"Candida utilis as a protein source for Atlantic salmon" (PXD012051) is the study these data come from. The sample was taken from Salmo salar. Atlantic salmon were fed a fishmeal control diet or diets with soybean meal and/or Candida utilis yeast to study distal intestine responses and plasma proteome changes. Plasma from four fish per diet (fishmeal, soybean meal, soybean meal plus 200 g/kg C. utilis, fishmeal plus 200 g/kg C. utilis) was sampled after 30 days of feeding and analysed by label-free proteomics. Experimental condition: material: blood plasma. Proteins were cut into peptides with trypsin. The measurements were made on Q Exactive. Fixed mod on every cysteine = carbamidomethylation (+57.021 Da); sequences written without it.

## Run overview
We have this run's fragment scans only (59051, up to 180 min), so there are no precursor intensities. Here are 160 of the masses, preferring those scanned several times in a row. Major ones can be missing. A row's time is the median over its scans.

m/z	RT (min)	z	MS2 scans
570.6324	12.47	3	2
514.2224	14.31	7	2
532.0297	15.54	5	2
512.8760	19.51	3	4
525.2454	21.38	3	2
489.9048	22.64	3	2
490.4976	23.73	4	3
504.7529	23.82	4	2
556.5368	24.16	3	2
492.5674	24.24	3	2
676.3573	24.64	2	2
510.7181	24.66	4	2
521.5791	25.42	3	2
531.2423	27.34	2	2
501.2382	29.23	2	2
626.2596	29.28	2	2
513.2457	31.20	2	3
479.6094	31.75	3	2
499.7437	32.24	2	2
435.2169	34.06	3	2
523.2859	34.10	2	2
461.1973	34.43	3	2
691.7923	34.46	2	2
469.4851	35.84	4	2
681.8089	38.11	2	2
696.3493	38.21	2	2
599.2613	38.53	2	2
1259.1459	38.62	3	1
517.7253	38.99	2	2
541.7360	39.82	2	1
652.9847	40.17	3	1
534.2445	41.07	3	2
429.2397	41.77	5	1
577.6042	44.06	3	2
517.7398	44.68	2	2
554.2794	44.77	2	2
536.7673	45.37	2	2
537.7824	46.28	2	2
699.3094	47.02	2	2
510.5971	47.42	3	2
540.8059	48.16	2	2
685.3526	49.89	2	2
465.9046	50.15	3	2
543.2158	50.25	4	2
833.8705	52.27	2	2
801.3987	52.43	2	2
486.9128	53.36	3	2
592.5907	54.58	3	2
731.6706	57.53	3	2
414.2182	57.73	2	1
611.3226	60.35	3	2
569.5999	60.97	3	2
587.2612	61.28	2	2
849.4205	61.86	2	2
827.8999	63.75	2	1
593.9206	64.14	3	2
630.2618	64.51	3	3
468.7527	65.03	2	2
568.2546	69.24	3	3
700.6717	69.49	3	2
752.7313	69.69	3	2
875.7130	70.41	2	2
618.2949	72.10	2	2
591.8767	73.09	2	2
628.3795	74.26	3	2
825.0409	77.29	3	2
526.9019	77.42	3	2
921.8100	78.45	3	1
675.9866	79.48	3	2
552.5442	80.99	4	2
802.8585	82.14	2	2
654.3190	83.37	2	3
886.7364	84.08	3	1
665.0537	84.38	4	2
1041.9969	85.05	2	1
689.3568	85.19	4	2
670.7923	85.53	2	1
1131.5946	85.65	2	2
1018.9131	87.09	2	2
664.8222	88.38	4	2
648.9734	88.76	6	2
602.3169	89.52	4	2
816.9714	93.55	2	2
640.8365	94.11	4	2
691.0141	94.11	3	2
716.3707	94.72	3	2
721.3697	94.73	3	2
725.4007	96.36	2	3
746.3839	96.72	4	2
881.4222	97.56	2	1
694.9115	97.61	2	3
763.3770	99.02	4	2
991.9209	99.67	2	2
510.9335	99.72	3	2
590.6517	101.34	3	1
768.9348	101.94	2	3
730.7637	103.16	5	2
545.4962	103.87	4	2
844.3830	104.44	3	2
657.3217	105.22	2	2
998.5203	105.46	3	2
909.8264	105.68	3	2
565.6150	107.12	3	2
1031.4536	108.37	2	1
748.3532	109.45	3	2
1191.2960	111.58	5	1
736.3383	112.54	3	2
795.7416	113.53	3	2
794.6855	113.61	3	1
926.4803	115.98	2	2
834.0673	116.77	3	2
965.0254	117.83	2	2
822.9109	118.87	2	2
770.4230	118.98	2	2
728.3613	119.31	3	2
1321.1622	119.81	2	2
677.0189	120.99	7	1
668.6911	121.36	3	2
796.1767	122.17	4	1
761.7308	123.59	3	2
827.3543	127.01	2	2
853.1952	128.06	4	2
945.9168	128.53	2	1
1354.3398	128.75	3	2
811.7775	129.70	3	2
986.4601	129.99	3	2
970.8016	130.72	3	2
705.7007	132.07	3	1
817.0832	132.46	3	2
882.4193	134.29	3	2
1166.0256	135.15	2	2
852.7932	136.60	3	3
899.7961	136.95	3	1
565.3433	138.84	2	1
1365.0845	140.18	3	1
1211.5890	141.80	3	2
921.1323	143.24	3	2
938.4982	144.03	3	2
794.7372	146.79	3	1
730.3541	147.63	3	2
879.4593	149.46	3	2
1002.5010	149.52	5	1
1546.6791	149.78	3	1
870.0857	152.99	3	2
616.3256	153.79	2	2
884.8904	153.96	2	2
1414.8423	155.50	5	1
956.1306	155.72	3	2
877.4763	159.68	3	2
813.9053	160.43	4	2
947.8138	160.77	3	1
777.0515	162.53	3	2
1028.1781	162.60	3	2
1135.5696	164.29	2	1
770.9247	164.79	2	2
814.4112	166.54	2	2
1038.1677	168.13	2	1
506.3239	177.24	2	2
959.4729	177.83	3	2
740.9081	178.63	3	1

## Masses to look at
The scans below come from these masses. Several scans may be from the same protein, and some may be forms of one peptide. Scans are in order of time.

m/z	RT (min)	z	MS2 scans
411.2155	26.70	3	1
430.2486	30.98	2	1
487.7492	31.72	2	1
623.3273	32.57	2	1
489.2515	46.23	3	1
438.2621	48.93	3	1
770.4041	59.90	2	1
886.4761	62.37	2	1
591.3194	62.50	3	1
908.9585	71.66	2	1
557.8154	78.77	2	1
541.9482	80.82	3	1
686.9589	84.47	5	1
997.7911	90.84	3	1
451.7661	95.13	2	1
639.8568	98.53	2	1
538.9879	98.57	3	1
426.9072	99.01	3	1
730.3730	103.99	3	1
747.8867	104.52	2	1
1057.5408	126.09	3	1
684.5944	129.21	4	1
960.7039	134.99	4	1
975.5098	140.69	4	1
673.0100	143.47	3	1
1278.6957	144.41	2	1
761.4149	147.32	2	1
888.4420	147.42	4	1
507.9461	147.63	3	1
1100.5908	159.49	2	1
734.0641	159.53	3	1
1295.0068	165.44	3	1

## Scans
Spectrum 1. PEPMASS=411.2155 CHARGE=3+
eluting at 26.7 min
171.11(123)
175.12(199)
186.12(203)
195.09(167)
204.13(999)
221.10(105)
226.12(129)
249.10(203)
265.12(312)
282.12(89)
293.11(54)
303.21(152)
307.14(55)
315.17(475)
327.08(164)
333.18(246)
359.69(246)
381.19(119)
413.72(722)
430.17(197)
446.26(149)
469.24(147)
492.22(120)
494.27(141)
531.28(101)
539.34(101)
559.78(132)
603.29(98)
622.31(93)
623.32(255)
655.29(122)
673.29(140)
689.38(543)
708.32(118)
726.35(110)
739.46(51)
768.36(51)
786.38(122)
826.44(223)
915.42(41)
Possible peptides:
* IYEHGSVIEGK, probability 99%
Identified fragments: 204.13 y2 +GK | 333.18 y3 +E | 446.26 y4 +I | 689.38 y7 +GSV | 826.44 y8 +H | 413.72 y8^2 | 559.78 y10^2 +YE | 786.38 b7 | 186.12 y2-H2O | 315.17 y3-H2O | 469.24 y9-H2O^2 | 768.36 b7-H2O | 195.09 int(HG) | 265.12 int(YE-CO) | 282.12 int(HGS) | 293.11 int(YE) | 381.19 int(HGSV) | 430.17 int(YEH)

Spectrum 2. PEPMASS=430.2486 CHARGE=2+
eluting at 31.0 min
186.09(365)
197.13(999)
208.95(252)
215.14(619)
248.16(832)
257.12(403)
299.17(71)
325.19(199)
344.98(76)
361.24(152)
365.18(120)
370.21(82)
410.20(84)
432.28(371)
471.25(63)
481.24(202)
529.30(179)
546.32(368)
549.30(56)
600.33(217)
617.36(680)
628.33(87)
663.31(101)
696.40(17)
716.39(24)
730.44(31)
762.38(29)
Possible peptides:
* ELANAITK, probability 99%
Identified fragments: 248.16 y2 +TK | 361.24 y3 +I | 432.28 y4 +A | 546.32 y5 +N | 617.36 y6 +A | 529.30 y5-NH3 | 600.33 y6-NH3 | 410.20 b4-H2O | 481.24 b5-H2O | 215.14 a2 | 186.09 int(AN) | 257.12 int(ANA) | 299.17 int(LAN) | 370.21 int(LANA)

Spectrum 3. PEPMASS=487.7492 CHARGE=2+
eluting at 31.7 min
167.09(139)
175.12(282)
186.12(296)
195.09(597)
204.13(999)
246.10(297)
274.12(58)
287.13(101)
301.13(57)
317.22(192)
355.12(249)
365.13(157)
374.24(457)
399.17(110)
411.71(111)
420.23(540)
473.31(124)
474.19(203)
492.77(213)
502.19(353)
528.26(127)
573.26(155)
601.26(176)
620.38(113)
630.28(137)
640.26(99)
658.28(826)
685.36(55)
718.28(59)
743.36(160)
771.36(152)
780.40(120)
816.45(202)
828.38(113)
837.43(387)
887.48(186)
Possible peptides:
* HGCFVGLGK, probability 99%
Identified fragments: 204.13 y2 +GK | 317.22 y3 +L | 374.24 y4 +G | 473.31 y5 +V | 620.38 y6 +F | 780.40 y7 +C | 837.43 y8 +G | 195.09 b2 +HG | 355.12 b3 +C | 502.19 b4 +F | 601.26 b5 +V | 301.13 b5^2 | 658.28 b6 +G | 771.36 b7 +L | 828.38 b8 +G | 186.12 y2-H2O | 640.26 b6-H2O | 167.09 a2 | 474.19 a4 | 573.26 a5 | 630.28 a6 | 743.36 a7 | 365.13 int(GCF)

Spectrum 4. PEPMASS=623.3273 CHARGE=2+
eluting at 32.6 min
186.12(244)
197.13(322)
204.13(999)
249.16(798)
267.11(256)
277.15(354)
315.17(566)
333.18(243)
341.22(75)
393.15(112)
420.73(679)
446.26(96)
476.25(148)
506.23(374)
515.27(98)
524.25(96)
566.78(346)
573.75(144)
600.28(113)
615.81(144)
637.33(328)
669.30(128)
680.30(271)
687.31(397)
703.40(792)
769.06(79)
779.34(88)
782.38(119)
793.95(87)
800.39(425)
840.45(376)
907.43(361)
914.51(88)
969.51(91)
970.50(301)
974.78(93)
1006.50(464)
Possible peptides:
* IYEHGSIIEGK, probability 99%
Identified fragments: 204.13 y2 +GK | 333.18 y3 +E | 446.26 y4 +I | 703.40 y7 +GSI | 840.45 y8 +H | 420.73 y8^2 | 566.78 y10^2 +YE | 277.15 b2 +IY | 600.28 b5 +EHG | 687.31 b6 +S | 800.39 b7 +I | 186.12 y2-H2O | 315.17 y3-H2O | 476.25 y9-H2O^2 | 669.30 b6-H2O | 782.38 b7-H2O | 249.16 a2 | 267.11 int(EH)

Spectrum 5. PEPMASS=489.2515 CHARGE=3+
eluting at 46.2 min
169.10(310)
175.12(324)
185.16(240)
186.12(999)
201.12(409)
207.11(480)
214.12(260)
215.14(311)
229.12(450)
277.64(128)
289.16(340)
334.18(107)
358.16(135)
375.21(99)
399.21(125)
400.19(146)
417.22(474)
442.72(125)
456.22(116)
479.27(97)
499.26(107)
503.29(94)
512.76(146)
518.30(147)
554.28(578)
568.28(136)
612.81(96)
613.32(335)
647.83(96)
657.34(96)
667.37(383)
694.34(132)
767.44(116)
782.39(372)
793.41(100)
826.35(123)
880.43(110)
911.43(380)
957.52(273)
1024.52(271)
Possible peptides:
* NVVELEDIHQNR, probability 99%
Identified fragments: 175.12 y1 +R | 289.16 y2 +N | 417.22 y3 +Q | 554.28 y4 +H | 277.64 y4^2 | 667.37 y5 +I | 334.18 y5^2 | 782.39 y6 +D | 911.43 y7 +E | 456.22 y7^2 | 1024.52 y8 +L | 512.76 y8^2 | 214.12 b2 +NV | 399.21 y3-H2O | 400.19 y3-NH3 | 568.28 y9-H2O^2 | 186.12 a2 | 201.12 int(VE-CO) | 229.12 int(VE) | 358.16 int(LED)

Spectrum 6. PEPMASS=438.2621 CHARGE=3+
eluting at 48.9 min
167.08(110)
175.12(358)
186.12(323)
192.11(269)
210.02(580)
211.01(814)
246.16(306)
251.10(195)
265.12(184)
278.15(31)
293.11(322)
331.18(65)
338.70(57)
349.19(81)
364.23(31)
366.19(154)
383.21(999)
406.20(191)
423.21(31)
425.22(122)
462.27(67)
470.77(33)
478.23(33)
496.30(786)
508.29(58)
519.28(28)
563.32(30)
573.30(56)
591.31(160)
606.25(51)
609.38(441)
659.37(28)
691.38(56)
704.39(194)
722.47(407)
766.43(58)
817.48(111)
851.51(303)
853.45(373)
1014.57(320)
Possible peptides:
* LGKYELLIHAR, probability 99%
Identified fragments: 175.12 y1 +R | 246.16 y2 +A | 383.21 y3 +H | 192.11 y3^2 | 496.30 y4 +I | 609.38 y5 +L | 722.47 y6 +L | 851.51 y7 +E | 1014.57 y8 +Y | 462.27 b4 | 591.31 b5 +E | 704.39 b6 +L | 817.48 b7 +L | 366.19 y3-NH3 | 563.32 y9-NH3^2 | 573.30 b5-H2O | 186.12 int(GK) | 265.12 int(YE-CO) | 293.11 int(YE) | 349.19 int(GKY) | 364.23 int(LIH) | 406.20 int(YEL) | 478.23 int(GKYE) | 519.28 int(YELL)

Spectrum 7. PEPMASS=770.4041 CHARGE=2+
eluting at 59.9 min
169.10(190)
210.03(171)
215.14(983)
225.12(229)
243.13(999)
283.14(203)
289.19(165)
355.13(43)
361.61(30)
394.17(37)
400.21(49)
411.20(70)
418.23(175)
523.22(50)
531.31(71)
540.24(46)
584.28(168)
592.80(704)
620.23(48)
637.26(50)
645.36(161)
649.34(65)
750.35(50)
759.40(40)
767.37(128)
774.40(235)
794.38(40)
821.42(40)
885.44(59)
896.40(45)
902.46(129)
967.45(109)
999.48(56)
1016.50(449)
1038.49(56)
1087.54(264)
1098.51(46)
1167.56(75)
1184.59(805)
Possible peptides:
* ELLPANQENLEAAK, probability 99%
Identified fragments: 289.19 y3 +AAK | 418.23 y4 +E | 531.31 y5 +L | 645.36 y6 +N | 774.40 y7 +E | 902.46 y8 +Q | 1016.50 y9 +N | 1087.54 y10 +A | 1184.59 y11 +P | 592.80 y11^2 | 649.34 y12^2 +L | 243.13 b2 +EL | 400.21 y4-H2O | 999.48 y9-NH3 | 1167.56 y11-NH3 | 584.28 y11-NH3^2 | 225.12 b2-H2O | 215.14 a2 | 169.10 int(PA) | 283.14 int(PAN) | 411.20 int(PANQ) | 540.24 int(PANQE)

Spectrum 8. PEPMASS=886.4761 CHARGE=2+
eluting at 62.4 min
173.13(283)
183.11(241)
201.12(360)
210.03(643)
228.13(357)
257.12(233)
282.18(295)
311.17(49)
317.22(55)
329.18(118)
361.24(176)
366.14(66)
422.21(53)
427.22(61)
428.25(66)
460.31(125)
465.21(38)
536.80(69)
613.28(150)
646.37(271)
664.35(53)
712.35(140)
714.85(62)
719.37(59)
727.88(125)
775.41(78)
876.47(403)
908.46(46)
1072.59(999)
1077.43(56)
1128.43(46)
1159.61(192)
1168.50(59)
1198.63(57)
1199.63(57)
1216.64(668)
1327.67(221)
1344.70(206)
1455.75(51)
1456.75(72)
Possible peptides:
* VTVQQGSPVTEGEVTLK, probability 99%
Identified fragments: 361.24 y3 +TLK | 460.31 y4 +V | 646.37 y6 +GE | 775.41 y7 +E | 876.47 y8 +T | 1072.59 y10 +PV | 536.80 y10^2 | 1159.61 y11 +S | 1216.64 y12 +G | 1344.70 y13 +Q | 201.12 b2 +VT | 428.25 b4 +VQ | 1198.63 y12-H2O | 1327.67 y13-NH3 | 727.88 y14-H2O^2 | 183.11 b2-H2O | 282.18 b3-H2O | 173.13 a2 | 228.13 int(VQ) | 257.12 int(QQ) | 311.17 int(TVQ-H2O) | 329.18 int(TVQ) | 427.22 int(PVTE) | 613.28 int(PVTEGE) | 1199.63 y12-H2O M+1

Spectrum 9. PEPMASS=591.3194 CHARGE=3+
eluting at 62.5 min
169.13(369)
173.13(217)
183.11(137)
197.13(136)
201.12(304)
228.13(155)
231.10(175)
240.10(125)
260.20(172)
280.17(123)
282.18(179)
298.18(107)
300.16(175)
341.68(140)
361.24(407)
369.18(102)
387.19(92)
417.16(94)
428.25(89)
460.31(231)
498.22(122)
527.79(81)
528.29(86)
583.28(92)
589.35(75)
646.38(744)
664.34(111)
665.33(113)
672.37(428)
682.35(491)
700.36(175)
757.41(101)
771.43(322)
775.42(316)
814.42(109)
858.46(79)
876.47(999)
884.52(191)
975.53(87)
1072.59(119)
The same neutral mass as scan 8, at another charge and at about the same time. Recurring here: that scan's b2, b4, y3, y4, y6, y7, y8 and y10.
Possible peptides:
* VTVQQGSPVTEGEVTLK, probability 99%
Identified fragments: 260.20 y2 +LK | 361.24 y3 +T | 460.31 y4 +V | 589.35 y5 +E | 646.38 y6 +G | 775.42 y7 +E | 876.47 y8 +T | 975.53 y9 +V | 1072.59 y10 +P | 201.12 b2 +VT | 428.25 b4 +VQ | 700.36 b7 +QGS | 757.41 y7-H2O | 858.46 y8-H2O | 527.79 y10-H2O^2 | 664.34 y13-NH3^2 | 183.11 b2-H2O | 282.18 b3-H2O | 682.35 b7-H2O | 173.13 a2 | 672.37 a7 | 169.13 int(PV-CO) | 197.13 int(PV) | 228.13 int(VQ) | 231.10 int(TE) | 280.17 int(PVT-H2O) | 298.18 int(PVT) | 387.19 int(VTEG) | 417.16 int(TEGE) | 528.29 y10-H2O^2 M+1

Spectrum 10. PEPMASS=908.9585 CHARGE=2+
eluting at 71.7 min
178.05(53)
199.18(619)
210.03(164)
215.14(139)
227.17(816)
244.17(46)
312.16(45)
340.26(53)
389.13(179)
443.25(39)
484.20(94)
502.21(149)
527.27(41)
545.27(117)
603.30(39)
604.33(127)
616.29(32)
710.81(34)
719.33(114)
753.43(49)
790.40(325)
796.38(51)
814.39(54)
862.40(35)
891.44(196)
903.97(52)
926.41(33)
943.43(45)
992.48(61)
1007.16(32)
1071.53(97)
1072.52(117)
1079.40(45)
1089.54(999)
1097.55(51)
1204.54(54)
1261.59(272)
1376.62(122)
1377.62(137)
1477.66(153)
Possible peptides:
* ILLTDGDPTTGETNLEK, probability 99%
Identified fragments: 604.33 y5 | 790.40 y7 +GE | 891.44 y8 +T | 992.48 y9 +T | 1089.54 y10 +P | 545.27 y10^2 | 1261.59 y12 +GD | 1376.62 y13 +D | 1477.66 y14 +T | 227.17 b2 +IL | 340.26 b3 +L | 1071.53 y10-H2O | 1072.52 y10-NH3 | 199.18 a2 | 215.14 int(LT) | 389.13 int(TDGD) | 443.25 int(LLTD) | 1377.62 y13 M+1

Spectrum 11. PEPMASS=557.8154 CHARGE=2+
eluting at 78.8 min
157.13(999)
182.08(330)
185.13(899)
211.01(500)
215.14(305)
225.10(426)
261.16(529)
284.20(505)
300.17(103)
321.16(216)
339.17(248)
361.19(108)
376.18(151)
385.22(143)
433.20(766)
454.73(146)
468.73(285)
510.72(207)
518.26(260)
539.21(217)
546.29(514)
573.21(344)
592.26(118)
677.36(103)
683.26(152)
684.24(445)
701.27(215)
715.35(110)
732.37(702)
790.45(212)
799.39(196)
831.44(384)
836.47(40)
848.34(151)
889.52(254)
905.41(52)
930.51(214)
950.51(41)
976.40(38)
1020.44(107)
Possible peptides:
* AIVVWIGDNK, probability 99%
Identified fragments: 261.16 y2 +NK | 376.18 y3 +D | 433.20 y4 +G | 546.29 y5 +I | 732.37 y6 +W | 831.44 y7 +V | 930.51 y8 +V | 185.13 b2 +AI | 284.20 b3 +V | 715.35 y6-NH3 | 836.47 b8-H2O | 950.51 b9-H2O | 157.13 a2 | 300.17 int(WI) | 385.22 int(VVW)

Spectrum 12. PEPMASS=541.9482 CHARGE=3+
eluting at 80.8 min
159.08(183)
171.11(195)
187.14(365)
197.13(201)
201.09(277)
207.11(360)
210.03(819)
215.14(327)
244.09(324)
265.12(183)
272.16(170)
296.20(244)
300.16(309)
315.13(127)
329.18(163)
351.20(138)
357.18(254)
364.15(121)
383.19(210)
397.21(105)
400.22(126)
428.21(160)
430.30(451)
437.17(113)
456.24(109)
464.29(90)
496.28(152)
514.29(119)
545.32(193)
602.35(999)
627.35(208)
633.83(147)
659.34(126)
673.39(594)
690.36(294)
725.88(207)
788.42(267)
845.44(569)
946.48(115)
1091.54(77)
Possible peptides: unknown

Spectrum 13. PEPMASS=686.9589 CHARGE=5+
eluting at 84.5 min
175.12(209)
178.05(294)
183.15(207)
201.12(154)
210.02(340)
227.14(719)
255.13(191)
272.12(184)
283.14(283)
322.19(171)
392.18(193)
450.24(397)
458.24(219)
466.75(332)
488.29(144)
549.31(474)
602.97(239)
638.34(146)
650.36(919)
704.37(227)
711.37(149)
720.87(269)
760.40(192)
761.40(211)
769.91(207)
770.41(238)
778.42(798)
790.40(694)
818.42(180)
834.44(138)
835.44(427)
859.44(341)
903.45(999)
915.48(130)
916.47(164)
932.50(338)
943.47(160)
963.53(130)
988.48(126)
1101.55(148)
Possible peptides:
* KVM[Oxidation]IKPYSPMTFVQTDKPIYNPGQTVQFR at M+1, probability 75%
* KVM[Oxidation]IKPYSPMTFVQ[Deamidated]TDKPIYNPGQTVQFR, probability 5%
* KVM[Oxidation]IKPYSPMTFVQTDKPIYN[Deamidated]PGQTVQFR, probability 5%
Identified fragments for the leading candidate: 175.12 y1 +R | 322.19 y2 +F | 450.24 y3 +Q | 549.31 y4 +V | 650.36 y5 +T | 778.42 y6 +Q | 835.44 y7 +G | 932.50 y8 +P | 466.75 y8^2 | 488.29 b4 | 963.53 b8 | 769.91 b13^2 | 760.40 y6-H2O | 761.40 y6-NH3 | 818.42 y7-NH3 | 915.48 y8-NH3 | 458.24 y8-NH3^2 | 711.37 b12-H2O^2 | 201.12 int(TV) | 283.14 int(PGQ) | 770.41 b13^2 M+1

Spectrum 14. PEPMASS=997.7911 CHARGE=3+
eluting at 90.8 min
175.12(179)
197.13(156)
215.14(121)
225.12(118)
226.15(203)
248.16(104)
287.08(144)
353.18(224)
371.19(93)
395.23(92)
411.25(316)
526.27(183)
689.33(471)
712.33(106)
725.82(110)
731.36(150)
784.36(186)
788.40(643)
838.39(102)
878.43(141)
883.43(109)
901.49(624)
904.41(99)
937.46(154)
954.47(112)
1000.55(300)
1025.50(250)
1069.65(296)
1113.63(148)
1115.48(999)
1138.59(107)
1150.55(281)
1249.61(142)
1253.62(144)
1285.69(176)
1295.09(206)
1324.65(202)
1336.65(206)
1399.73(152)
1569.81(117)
Possible peptides:
* ELQSQCDSCGEQGLNGDLVIVYDVHR, probability 90%
Identified fragments: 175.12 y1 +R | 411.25 y3 +VH | 526.27 y4 +D | 689.33 y5 +Y | 788.40 y6 +V | 901.49 y7 +I | 1000.55 y8 +V | 1113.63 y9 +L | 1285.69 y11 +GD | 1399.73 y12 +N | 371.19 b3 +ELQ | 225.12 b2-H2O | 353.18 b3-H2O | 215.14 a2

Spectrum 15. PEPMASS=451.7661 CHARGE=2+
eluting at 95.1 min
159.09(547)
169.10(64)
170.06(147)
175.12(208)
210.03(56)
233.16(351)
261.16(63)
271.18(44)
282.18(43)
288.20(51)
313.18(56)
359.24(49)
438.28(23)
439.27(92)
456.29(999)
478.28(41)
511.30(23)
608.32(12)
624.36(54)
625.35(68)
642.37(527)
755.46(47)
Possible peptides:
* FLWPALR, probability 99%
Identified fragments: 175.12 y1 +R | 288.20 y2 +L | 359.24 y3 +A | 456.29 y4 +P | 642.37 y5 +W | 755.46 y6 +L | 261.16 b2 +FL | 271.18 y2-NH3 | 438.28 y4-H2O | 439.27 y4-NH3 | 625.35 y5-NH3 | 313.18 y5-NH3^2 | 233.16 a2 | 169.10 int(PA) | 282.18 int(PAL) | 159.09 immonium W

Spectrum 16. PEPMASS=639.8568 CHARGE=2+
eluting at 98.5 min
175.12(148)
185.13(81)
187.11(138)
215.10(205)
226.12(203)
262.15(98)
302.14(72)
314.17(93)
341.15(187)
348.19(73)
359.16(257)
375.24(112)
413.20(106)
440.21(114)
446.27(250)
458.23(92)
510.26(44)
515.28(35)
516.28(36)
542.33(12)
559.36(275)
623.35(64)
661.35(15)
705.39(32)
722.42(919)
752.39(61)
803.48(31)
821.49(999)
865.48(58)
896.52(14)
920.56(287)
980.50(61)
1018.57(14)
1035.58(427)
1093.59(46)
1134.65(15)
Possible peptides:
* GSVDVVYLALSR, probability 99%
Identified fragments: 175.12 y1 +R | 262.15 y2 +S | 375.24 y3 +L | 446.27 y4 +A | 559.36 y5 +L | 722.42 y6 +Y | 821.49 y7 +V | 920.56 y8 +V | 1035.58 y9 +D | 1134.65 y10 +V | 359.16 b4 | 458.23 b5 +V | 542.33 y5-NH3 | 705.39 y6-NH3 | 803.48 y7-H2O | 226.12 b3-H2O | 341.15 b4-H2O | 440.21 b5-H2O | 185.13 int(LA) | 187.11 int(SV) | 215.10 int(VD) | 302.14 int(SVD) | 314.17 int(VDV) | 348.19 int(YLA)

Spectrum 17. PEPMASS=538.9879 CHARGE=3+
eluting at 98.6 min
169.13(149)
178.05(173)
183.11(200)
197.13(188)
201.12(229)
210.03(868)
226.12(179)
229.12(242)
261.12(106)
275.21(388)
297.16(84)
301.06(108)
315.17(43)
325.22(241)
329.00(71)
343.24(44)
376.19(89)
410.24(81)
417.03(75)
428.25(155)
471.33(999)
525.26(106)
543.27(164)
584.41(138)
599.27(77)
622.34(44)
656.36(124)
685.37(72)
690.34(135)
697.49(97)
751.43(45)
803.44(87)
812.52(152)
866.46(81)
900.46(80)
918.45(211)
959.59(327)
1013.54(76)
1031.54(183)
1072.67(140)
Possible peptides:
* LDADKIFDLLPVKK, probability 99%
Identified fragments: 275.21 y2 +KK | 471.33 y4 +PV | 584.41 y5 +L | 697.49 y6 +L | 812.52 y7 +D | 959.59 y8 +F | 1072.67 y9 +I | 751.43 y13^2 | 229.12 b2 +LD | 543.27 b5 +ADK | 656.36 b6 +I | 803.44 b7 +F | 918.45 b8 +D | 1031.54 b9 +L | 525.26 b5-H2O | 900.46 b8-H2O | 1013.54 b9-H2O | 201.12 a2 | 169.13 int(PV-CO) | 197.13 int(PV) | 315.17 int(ADK) | 325.22 int(PVK) | 376.19 int(IFD) | 428.25 int(ADKI)

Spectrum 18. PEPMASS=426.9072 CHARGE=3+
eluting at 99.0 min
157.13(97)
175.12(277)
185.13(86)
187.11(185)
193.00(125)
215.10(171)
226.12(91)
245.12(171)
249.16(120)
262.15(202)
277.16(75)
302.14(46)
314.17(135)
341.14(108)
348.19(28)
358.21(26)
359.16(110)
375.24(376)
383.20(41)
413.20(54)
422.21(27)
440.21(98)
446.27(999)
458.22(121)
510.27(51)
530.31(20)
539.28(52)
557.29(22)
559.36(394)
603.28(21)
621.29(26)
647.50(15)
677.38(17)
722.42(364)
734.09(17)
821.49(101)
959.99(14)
The same neutral mass as scan 16, at another charge and at about the same time. Recurring here: that scan's b5, y1, y2, y3, y4, y5, y6 and y7.
Possible peptides:
* GSVDVVYLALSR, probability 99%
Identified fragments: 175.12 y1 +R | 262.15 y2 +S | 375.24 y3 +L | 446.27 y4 +A | 559.36 y5 +L | 722.42 y6 +Y | 821.49 y7 +V | 359.16 b4 | 458.22 b5 +V | 557.29 b6 +V | 245.12 y2-NH3 | 358.21 y3-NH3 | 226.12 b3-H2O | 341.14 b4-H2O | 440.21 b5-H2O | 539.28 b6-H2O | 157.13 int(LA-CO) | 185.13 int(LA) | 187.11 int(SV) | 215.10 int(VD) | 249.16 int(YL-CO) | 277.16 int(YL) | 302.14 int(SVD) | 314.17 int(VDV) | 348.19 int(YLA)

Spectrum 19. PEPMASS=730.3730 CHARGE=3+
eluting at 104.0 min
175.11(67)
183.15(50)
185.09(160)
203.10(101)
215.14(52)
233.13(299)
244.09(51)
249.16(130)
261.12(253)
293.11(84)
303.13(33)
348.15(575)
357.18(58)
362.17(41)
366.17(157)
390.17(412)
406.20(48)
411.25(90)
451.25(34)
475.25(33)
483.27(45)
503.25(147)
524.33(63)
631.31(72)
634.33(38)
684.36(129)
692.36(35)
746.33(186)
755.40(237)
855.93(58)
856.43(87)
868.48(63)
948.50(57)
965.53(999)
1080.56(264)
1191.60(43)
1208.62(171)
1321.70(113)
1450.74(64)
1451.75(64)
Possible peptides:
* TTYIPYELQDPIACLHVR, probability 99%
Identified fragments: 411.25 y3 +HVR | 524.33 y4 +L | 684.36 y5 +C | 755.40 y6 +A | 868.48 y7 +I | 965.53 y8 +P | 483.27 y8^2 | 1080.56 y9 +D | 1208.62 y10 +Q | 1321.70 y11 +L | 1450.74 y12 +E | 855.93 y14^2 +PY | 203.10 b2 +TT | 366.17 b3 +Y | 948.50 y8-NH3 | 1191.60 y10-NH3 | 185.09 b2-H2O | 348.15 b3-H2O | 175.11 a2 | 233.13 int(PY-CO) | 244.09 int(QD) | 261.12 int(PY) | 293.11 int(YE) | 357.18 int(LQD) | 390.17 int(PYE) | 406.20 int(YEL) | 475.25 int(TYIP) | 503.25 int(IPYE) | 631.31 int(PYELQ) | 692.36 int(PIACLH) | 746.33 int(PYELQD) | 856.43 y14^2 M+1 | 1451.75 y12 M+1

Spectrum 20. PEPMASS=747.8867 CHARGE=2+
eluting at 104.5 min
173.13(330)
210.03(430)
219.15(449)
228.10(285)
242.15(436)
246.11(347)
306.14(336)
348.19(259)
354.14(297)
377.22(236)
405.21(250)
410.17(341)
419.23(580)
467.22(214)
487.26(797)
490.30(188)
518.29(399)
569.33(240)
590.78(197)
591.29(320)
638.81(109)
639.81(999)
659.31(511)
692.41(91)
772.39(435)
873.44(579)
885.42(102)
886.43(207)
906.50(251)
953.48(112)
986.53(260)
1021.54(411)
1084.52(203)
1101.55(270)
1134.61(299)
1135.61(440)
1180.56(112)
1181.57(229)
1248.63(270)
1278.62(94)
Possible peptides:
* VFFDITIGDSPAGR, probability 99%
Identified fragments: 487.26 y5 | 659.31 y7 +GD | 772.39 y8 +I | 873.44 y9 +T | 986.53 y10 +I | 1101.55 y11 +D | 1248.63 y12 +F | 1084.52 y11-NH3 | 219.15 a2 | 410.17 int(FFD)

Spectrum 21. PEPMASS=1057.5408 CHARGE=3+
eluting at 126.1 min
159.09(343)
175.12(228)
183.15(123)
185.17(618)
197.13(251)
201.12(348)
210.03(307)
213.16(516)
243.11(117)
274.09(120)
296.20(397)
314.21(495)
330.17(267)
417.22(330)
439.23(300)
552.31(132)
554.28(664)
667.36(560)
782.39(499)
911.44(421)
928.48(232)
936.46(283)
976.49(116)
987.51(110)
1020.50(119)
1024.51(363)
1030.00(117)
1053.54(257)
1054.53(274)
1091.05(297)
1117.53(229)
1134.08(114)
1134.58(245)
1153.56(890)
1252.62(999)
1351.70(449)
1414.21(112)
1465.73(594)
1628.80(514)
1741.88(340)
Compared with scan 5, the neutral mass is about 1704.87 Da heavier. Shared peaks include scan 5's y1, y3, y4, y5, y6, y7 and y8.
Possible peptides:
* VITLDTNFSPVNQLYNVVELEDIHQNR, probability 99%
Identified fragments: 175.12 y1 +R | 417.22 y3 +QN | 554.28 y4 +H | 667.36 y5 +I | 782.39 y6 +D | 911.44 y7 +E | 1024.51 y8 +L | 1153.56 y9 +E | 1252.62 y10 +V | 1351.70 y11 +V | 1465.73 y12 +N | 1628.80 y13 +Y | 1741.88 y14 +L | 1134.08 y19^2 | 213.16 b2 +VI | 314.21 b3 +T | 296.20 b3-H2O | 185.17 a2 | 197.13 int(PV) | 243.11 int(NQ) | 330.17 int(TLD) | 439.23 int(PVNQ) | 552.31 int(PVNQL) | 1134.58 y19^2 M+1

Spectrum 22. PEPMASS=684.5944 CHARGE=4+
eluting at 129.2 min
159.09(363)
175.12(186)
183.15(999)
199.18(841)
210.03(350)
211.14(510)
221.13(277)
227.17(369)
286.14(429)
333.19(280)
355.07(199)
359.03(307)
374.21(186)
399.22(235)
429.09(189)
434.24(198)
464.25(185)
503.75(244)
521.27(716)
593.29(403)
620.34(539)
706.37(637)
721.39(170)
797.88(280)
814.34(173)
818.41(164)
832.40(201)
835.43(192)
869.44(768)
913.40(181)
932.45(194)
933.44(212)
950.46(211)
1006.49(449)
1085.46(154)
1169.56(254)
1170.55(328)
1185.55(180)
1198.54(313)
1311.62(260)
Possible peptides:
* ILGDLVEDDHFGLITFDNTVSTWK, probability 90%
Identified fragments: 333.19 y2 +WK | 434.24 y3 +T | 521.27 y4 +S | 620.34 y5 +V | 721.39 y6 +T | 835.43 y7 +N | 950.46 y8 +D | 227.17 b2 +IL | 399.22 b4 +GD | 1311.62 b12 | 818.41 y7-NH3 | 932.45 y8-H2O | 933.44 y8-NH3 | 199.18 a2 | 286.14 int(LGD) | 159.09 immonium W

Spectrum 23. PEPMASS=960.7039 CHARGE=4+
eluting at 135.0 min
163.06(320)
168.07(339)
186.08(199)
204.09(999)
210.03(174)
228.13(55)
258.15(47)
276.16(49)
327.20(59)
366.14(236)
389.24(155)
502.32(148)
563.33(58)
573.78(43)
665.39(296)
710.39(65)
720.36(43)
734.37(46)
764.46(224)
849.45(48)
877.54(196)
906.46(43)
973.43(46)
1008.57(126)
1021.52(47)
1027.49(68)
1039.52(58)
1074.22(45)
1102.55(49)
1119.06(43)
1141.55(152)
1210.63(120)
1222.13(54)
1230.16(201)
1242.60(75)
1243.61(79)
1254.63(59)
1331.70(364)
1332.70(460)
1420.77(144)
Possible peptides:
* INVVHFN[Glycan:HexNAc2Hex6]NTPISDMLVYLLEK at M+2, probability 90%
Identified fragments: 276.16 y2 +EK | 389.24 y3 +L | 502.32 y4 +L | 665.39 y5 +Y | 764.46 y6 +V | 877.54 y7 +L | 1008.57 y8 +M | 1210.63 y10 +SD | 1420.77 y12 +PI | 228.13 b2 +IN | 327.20 b3 +V | 563.33 b5 +VH | 710.39 b6 +F | 1039.52 b9 +NNT | 258.15 y2-H2O | 1021.52 b9-H2O | 168.07 oxonium HexNAc-2H2O | 186.08 oxonium HexNAc-H2O | 204.09 oxonium HexNAc | 366.14 oxonium HexHexNAc | 1230.16 Y0^2 | 1331.70 Y1^2

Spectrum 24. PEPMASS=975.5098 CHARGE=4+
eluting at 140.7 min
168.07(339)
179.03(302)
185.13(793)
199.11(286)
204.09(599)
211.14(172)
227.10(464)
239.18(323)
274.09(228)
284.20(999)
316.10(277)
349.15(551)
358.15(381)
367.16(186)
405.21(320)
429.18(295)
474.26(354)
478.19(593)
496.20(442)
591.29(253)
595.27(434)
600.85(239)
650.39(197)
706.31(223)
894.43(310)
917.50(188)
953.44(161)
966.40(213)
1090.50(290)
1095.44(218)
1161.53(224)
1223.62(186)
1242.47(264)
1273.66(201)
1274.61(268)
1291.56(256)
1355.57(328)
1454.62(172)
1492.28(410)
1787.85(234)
Possible peptides:
* LAVVPEM[Oxidation]APLLQVLVYSMLPSETVIAYSMNFPTEK at M+2, probability 25%
* LAVVPEMAPLLQVLVYSM[Oxidation]LPSETVIAYSMNFPTEK at M+2, probability 25%
The site of the modification is ambiguous.
Identified fragments for the leading candidate: 474.26 y4 | 953.44 y8 | 185.13 b2 +LA | 284.20 b3 +V

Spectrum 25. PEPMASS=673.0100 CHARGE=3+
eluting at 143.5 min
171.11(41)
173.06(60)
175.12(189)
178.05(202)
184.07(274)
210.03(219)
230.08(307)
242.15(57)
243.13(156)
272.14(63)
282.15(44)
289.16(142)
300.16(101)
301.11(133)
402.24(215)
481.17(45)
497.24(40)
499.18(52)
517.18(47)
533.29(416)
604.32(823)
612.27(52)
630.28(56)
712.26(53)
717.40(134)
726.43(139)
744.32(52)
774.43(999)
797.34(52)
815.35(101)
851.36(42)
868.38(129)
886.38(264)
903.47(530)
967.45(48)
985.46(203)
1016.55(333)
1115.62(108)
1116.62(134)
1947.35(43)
Possible peptides:
* DGGATDINAAVLEGIAM[Oxidation]LNR, probability 90%
Identified fragments: 175.12 y1 +R | 289.16 y2 +N | 402.24 y3 +L | 173.06 b2 +DG | 230.08 b3 +G | 301.11 b4 +A | 517.18 b6 +TD | 630.28 b7 +I | 744.32 b8 +N | 815.35 b9 +A | 886.38 b10 +A | 985.46 b11 +V | 272.14 y2-NH3 | 499.18 b6-H2O | 612.27 b7-H2O | 797.34 b9-H2O | 868.38 b10-H2O | 967.45 b11-H2O | 242.15 int(AAV) | 300.16 int(LEG)

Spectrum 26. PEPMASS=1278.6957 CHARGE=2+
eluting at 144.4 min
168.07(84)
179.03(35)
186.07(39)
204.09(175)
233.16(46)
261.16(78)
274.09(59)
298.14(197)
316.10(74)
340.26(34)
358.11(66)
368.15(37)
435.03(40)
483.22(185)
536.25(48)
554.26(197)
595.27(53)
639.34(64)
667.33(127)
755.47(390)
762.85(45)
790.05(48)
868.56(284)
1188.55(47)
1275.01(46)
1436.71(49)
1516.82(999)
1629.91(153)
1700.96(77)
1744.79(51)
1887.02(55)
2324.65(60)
Possible peptides:
* FLLPAEGQALPLCYDIPVALSLR, probability 90%
Identified fragments: 755.47 y7 | 868.56 y8 +I | 1516.82 y13 | 1629.91 y14 +L | 1700.96 y15 +A | 261.16 b2 +FL | 233.16 a2 | 298.14 int(PAE) | 483.22 int(PAEGQ) | 554.26 int(PAEGQA)

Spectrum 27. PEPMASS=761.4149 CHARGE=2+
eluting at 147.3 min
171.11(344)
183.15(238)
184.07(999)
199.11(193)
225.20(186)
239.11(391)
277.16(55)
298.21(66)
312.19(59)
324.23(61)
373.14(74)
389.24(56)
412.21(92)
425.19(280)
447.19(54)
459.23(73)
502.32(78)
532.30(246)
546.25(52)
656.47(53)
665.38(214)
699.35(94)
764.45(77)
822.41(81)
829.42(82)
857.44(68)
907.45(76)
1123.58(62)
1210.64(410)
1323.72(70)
Possible peptides:
* TPISDMLVYLLEK, probability 99%
Identified fragments: 389.24 y3 +LEK | 502.32 y4 +L | 665.38 y5 +Y | 764.45 y6 +V | 1210.64 y10 | 1323.72 y11 +I | 199.11 b2 +TP | 312.19 b3 +I | 857.44 b8 | 171.11 a2 | 459.23 int(DMLV)

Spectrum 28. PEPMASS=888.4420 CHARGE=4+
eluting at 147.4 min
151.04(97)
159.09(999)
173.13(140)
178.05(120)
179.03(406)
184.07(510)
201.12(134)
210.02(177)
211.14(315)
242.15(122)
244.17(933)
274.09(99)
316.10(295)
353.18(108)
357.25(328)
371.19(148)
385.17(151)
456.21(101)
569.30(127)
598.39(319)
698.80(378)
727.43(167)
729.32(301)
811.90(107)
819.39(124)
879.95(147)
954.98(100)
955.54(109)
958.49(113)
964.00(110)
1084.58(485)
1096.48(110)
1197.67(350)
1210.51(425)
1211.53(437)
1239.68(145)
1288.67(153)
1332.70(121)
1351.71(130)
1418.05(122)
Possible peptides:
* AEGTEKTDTYNWLLCPTGEALIEEVELQLPK at M+3, probability 90%
Identified fragments: 244.17 y2 +PK | 357.25 y3 +L | 598.39 y5 +LQ | 727.43 y6 +E | 955.54 y8 +EV | 1084.58 y9 +E | 1197.67 y10 +I | 1096.48 b10 | 1210.51 b11 +N | 698.80 b12^2 +W | 811.90 b14^2 +LL | 954.98 y17-NH3^2 | 211.14 int(LP) | 242.15 int(LQ) | 353.18 int(ELQ-H2O) | 371.19 int(ELQ) | 385.17 int(PTGE) | 456.21 int(PTGEA) | 159.09 immonium W

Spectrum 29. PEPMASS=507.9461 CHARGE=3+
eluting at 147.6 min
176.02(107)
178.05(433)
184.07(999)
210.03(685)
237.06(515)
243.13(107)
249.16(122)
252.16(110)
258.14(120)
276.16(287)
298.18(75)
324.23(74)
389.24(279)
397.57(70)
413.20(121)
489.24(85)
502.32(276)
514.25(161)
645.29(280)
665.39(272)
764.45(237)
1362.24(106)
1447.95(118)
Same neutral mass as scan 27, at another charge and at about the same time. The peaks in common include scan 27's y3, y4, y5 and y6.
Possible peptides:
* TPISDMLVYLLEK, probability 99%
Identified fragments: 276.16 y2 +EK | 389.24 y3 +L | 502.32 y4 +L | 665.39 y5 +Y | 764.45 y6 +V | 514.25 b5 | 645.29 b6 +M | 258.14 y2-H2O | 413.20 int(PISD)

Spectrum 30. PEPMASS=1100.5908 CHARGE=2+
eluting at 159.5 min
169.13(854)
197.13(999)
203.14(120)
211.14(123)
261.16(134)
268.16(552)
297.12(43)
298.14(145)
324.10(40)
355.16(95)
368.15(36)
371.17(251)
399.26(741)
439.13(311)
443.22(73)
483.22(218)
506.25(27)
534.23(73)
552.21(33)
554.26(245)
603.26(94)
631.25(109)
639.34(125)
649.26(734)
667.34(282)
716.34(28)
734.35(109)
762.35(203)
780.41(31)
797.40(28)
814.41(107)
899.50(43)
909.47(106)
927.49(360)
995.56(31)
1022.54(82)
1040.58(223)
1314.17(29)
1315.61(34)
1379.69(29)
Possible peptides:
* FLLPAEGQALPLCYDIPVAL, probability 90%
Identified fragments: 203.14 y2 +AL | 399.26 y4 +PV | 261.16 b2 +FL | 927.49 b9 | 1040.58 b10 +L | 899.50 a9 | 268.16 int(PVA) | 298.14 int(PAE) | 355.16 int(PAEG) | 371.17 int(PLC) | 439.13 int(CYD) | 483.22 int(PAEGQ) | 534.23 int(PLCY) | 552.21 int(LCYD) | 554.26 int(PAEGQA) | 649.26 int(PLCYD) | 762.35 int(PLCYDI)

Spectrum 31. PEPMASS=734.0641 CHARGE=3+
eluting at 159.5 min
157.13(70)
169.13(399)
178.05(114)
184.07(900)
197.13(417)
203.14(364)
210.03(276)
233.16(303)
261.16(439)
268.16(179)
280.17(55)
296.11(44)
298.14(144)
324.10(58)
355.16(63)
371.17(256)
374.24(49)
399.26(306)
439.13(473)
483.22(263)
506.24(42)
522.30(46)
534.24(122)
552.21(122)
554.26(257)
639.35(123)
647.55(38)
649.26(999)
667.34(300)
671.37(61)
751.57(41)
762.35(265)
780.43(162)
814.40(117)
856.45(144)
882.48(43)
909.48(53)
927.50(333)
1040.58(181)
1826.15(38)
Same neutral mass as scan 30, in a different charge state and at about the same time. The peaks in common include scan 30's b2, b9, b10, y2 and y4.
Possible peptides:
* FLLPAEGQALPLCYDIPVAL, probability 90%
Identified fragments: 203.14 y2 +AL | 399.26 y4 +PV | 261.16 b2 +FL | 374.24 b3 +L | 671.37 b6 +PAE | 856.45 b8 +GQ | 927.50 b9 +A | 1040.58 b10 +L | 909.48 b9-H2O | 233.16 a2 | 268.16 int(PVA) | 298.14 int(PAE) | 355.16 int(PAEG) | 371.17 int(PLC) | 439.13 int(CYD) | 483.22 int(PAEGQ) | 534.24 int(PLCY) | 552.21 int(LCYD) | 554.26 int(PAEGQA) | 649.26 int(PLCYD) | 762.35 int(PLCYDI)

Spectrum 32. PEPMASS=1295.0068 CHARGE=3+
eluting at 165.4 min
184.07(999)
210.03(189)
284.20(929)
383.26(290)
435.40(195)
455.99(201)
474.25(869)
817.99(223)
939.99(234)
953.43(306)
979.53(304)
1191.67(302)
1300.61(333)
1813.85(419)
Possible peptides:
* LAVVPEMAPLLQVLVYSMLPSETVIAYSMNFPTEK at M+2, probability 35%
* LAVVPEMAPLLQ[Deamidated]VLVYSMLPSETVIAYSMNFPTEK at M+1, probability 25%
A deamidated peptide is hard to tell from a heavier isotope of the unmodified one.
Identified fragments for the leading candidate: 474.25 y4 | 953.43 y8 | 1300.61 y11 +IAY | 1813.85 y16 | 284.20 b3 +LAV | 383.26 b4 +V

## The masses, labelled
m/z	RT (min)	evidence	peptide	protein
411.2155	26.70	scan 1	IYEHGSVIEGK	a variant or close relative of Alpha-2-macroglobulin isoform X2 (A0ABM3FAW6)
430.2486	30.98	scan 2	ELANAITK	Inter-alpha-trypsin inhibitor heavy chain H3 isoform X1 (A0A1S3P657)
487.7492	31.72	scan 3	HGCFVGLGK	a variant or close relative of Alpha-2-macroglobulin isoform X2 (A0ABM3FAW6)
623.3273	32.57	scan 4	IYEHGSIIEGK	Alpha-2-macroglobulin isoform X2 (A0ABM3FAW6)
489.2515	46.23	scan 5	NVVELEDIHQNR	Alpha-2-macroglobulin isoform X2 (A0ABM3FAW6)
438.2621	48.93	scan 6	LGKYELLIHAR	Inter-alpha-trypsin inhibitor heavy chain H3 isoform X1 (A0A1S3P657)
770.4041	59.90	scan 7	ELLPANQENLEAAK	Inter-alpha-trypsin inhibitor heavy chain H3 isoform X1 (A0A1S3P657)
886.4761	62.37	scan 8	VTVQQGSPVTEGEVTLK	Alpha-2-macroglobulin isoform X2 (A0ABM3FAW6)
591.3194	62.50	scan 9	VTVQQGSPVTEGEVTLK	Alpha-2-macroglobulin isoform X2 (A0ABM3FAW6)
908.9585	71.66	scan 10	ILLTDGDPTTGETNLEK	Inter-alpha-trypsin inhibitor heavy chain H3 isoform X1 (A0A1S3P657)
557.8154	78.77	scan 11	AIVVWIGDNK	Alpha-2-macroglobulin isoform X2 (A0ABM3FAW6)
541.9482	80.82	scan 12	unlabelled	-
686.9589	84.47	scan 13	KVM[Oxidation]IKPYSPMTFVQTDKPIYNPGQTVQFR at M+1 (modification uncertain)	Alpha-2-macroglobulin isoform X2 (A0ABM3FAW6)
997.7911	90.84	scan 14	ELQSQCDSCGEQGLNGDLVIVYDVHR	Inter-alpha-trypsin inhibitor heavy chain H3 isoform X1 (A0A1S3P657)
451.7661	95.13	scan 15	FLWPALR	Inter-alpha-trypsin inhibitor heavy chain H3 isoform X1 (A0A1S3P657)
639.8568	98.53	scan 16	GSVDVVYLALSR	Alpha-2-macroglobulin isoform X2 (A0ABM3FAW6)
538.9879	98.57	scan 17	LDADKIFDLLPVKK	a variant or close relative of Alpha-2-macroglobulin isoform X2 (A0ABM3FAW6)
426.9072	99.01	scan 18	GSVDVVYLALSR	Alpha-2-macroglobulin isoform X2 (A0ABM3FAW6)
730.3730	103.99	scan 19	TTYIPYELQDPIACLHVR	a variant or close relative of Alpha-2-macroglobulin isoform X2 (A0ABM3FAW6)
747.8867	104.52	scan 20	VFFDITIGDSPAGR	a variant or close relative of ppia1
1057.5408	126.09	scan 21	VITLDTNFSPVNQLYNVVELEDIHQNR	Alpha-2-macroglobulin isoform X2 (A0ABM3FAW6)
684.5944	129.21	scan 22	ILGDLVEDDHFGLITFDNTVSTWK	Inter-alpha-trypsin inhibitor heavy chain H3 isoform X1 (A0A1S3P657)
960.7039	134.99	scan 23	INVVHFN[Glycan:HexNAc2Hex6]NTPISDMLVYLLEK at M+2	Alpha-2-macroglobulin isoform X2 (A0ABM3FAW6)
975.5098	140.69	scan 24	LAVVPEM[Oxidation]APLLQVLVYSMLPSETVIAYSMNFPTEK at M+2 (only a guess)	a variant or close relative of Alpha-2-macroglobulin isoform X2 (A0ABM3FAW6), if the peptide is right
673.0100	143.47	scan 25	DGGATDINAAVLEGIAM[Oxidation]LNR	Inter-alpha-trypsin inhibitor heavy chain H3 isoform X1 (A0A1S3P657)
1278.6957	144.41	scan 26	FLLPAEGQALPLCYDIPVALSLR	Inter-alpha-trypsin inhibitor heavy chain H3 isoform X1 (A0A1S3P657)
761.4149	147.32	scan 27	TPISDMLVYLLEK	Alpha-2-macroglobulin isoform X2 (A0ABM3FAW6)
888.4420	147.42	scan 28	AEGTEKTDTYNWLLCPTGEALIEEVELQLPK at M+3	a variant or close relative of Alpha-2-macroglobulin isoform X2 (A0ABM3FAW6)
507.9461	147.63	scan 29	TPISDMLVYLLEK	Alpha-2-macroglobulin isoform X2 (A0ABM3FAW6)
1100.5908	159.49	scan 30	FLLPAEGQALPLCYDIPVAL	Inter-alpha-trypsin inhibitor heavy chain H3 isoform X1 (A0A1S3P657)
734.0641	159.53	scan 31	FLLPAEGQALPLCYDIPVAL	Inter-alpha-trypsin inhibitor heavy chain H3 isoform X1 (A0A1S3P657)
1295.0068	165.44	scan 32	LAVVPEMAPLLQVLVYSMLPSETVIAYSMNFPTEK at M+2 (only a guess)	a variant or close relative of Alpha-2-macroglobulin isoform X2 (A0ABM3FAW6), if the peptide is right

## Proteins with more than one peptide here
- Scans 1, 3, 4, 5, 8, 9, 11, 13, 16, 17, 18, 19, 21, 23, 27, 28 and 29: 14 peptides of Alpha-2-macroglobulin isoform X2 (LOC106612536, A0ABM3FAW6) or of its close relatives. Scans 24 and 32 may belong here too.
- Scans 2, 6, 7, 10, 14, 15, 22, 25, 26, 30 and 31: 10 peptides of Inter-alpha-trypsin inhibitor heavy chain H3 isoform X1 (LOC106583443, A0A1S3P657). These scans cover residues 151-161, 194-201, 217-242, 297-320, 322-335, 343-362, 373-389, 727-749 and 846-852 of its 929 residues.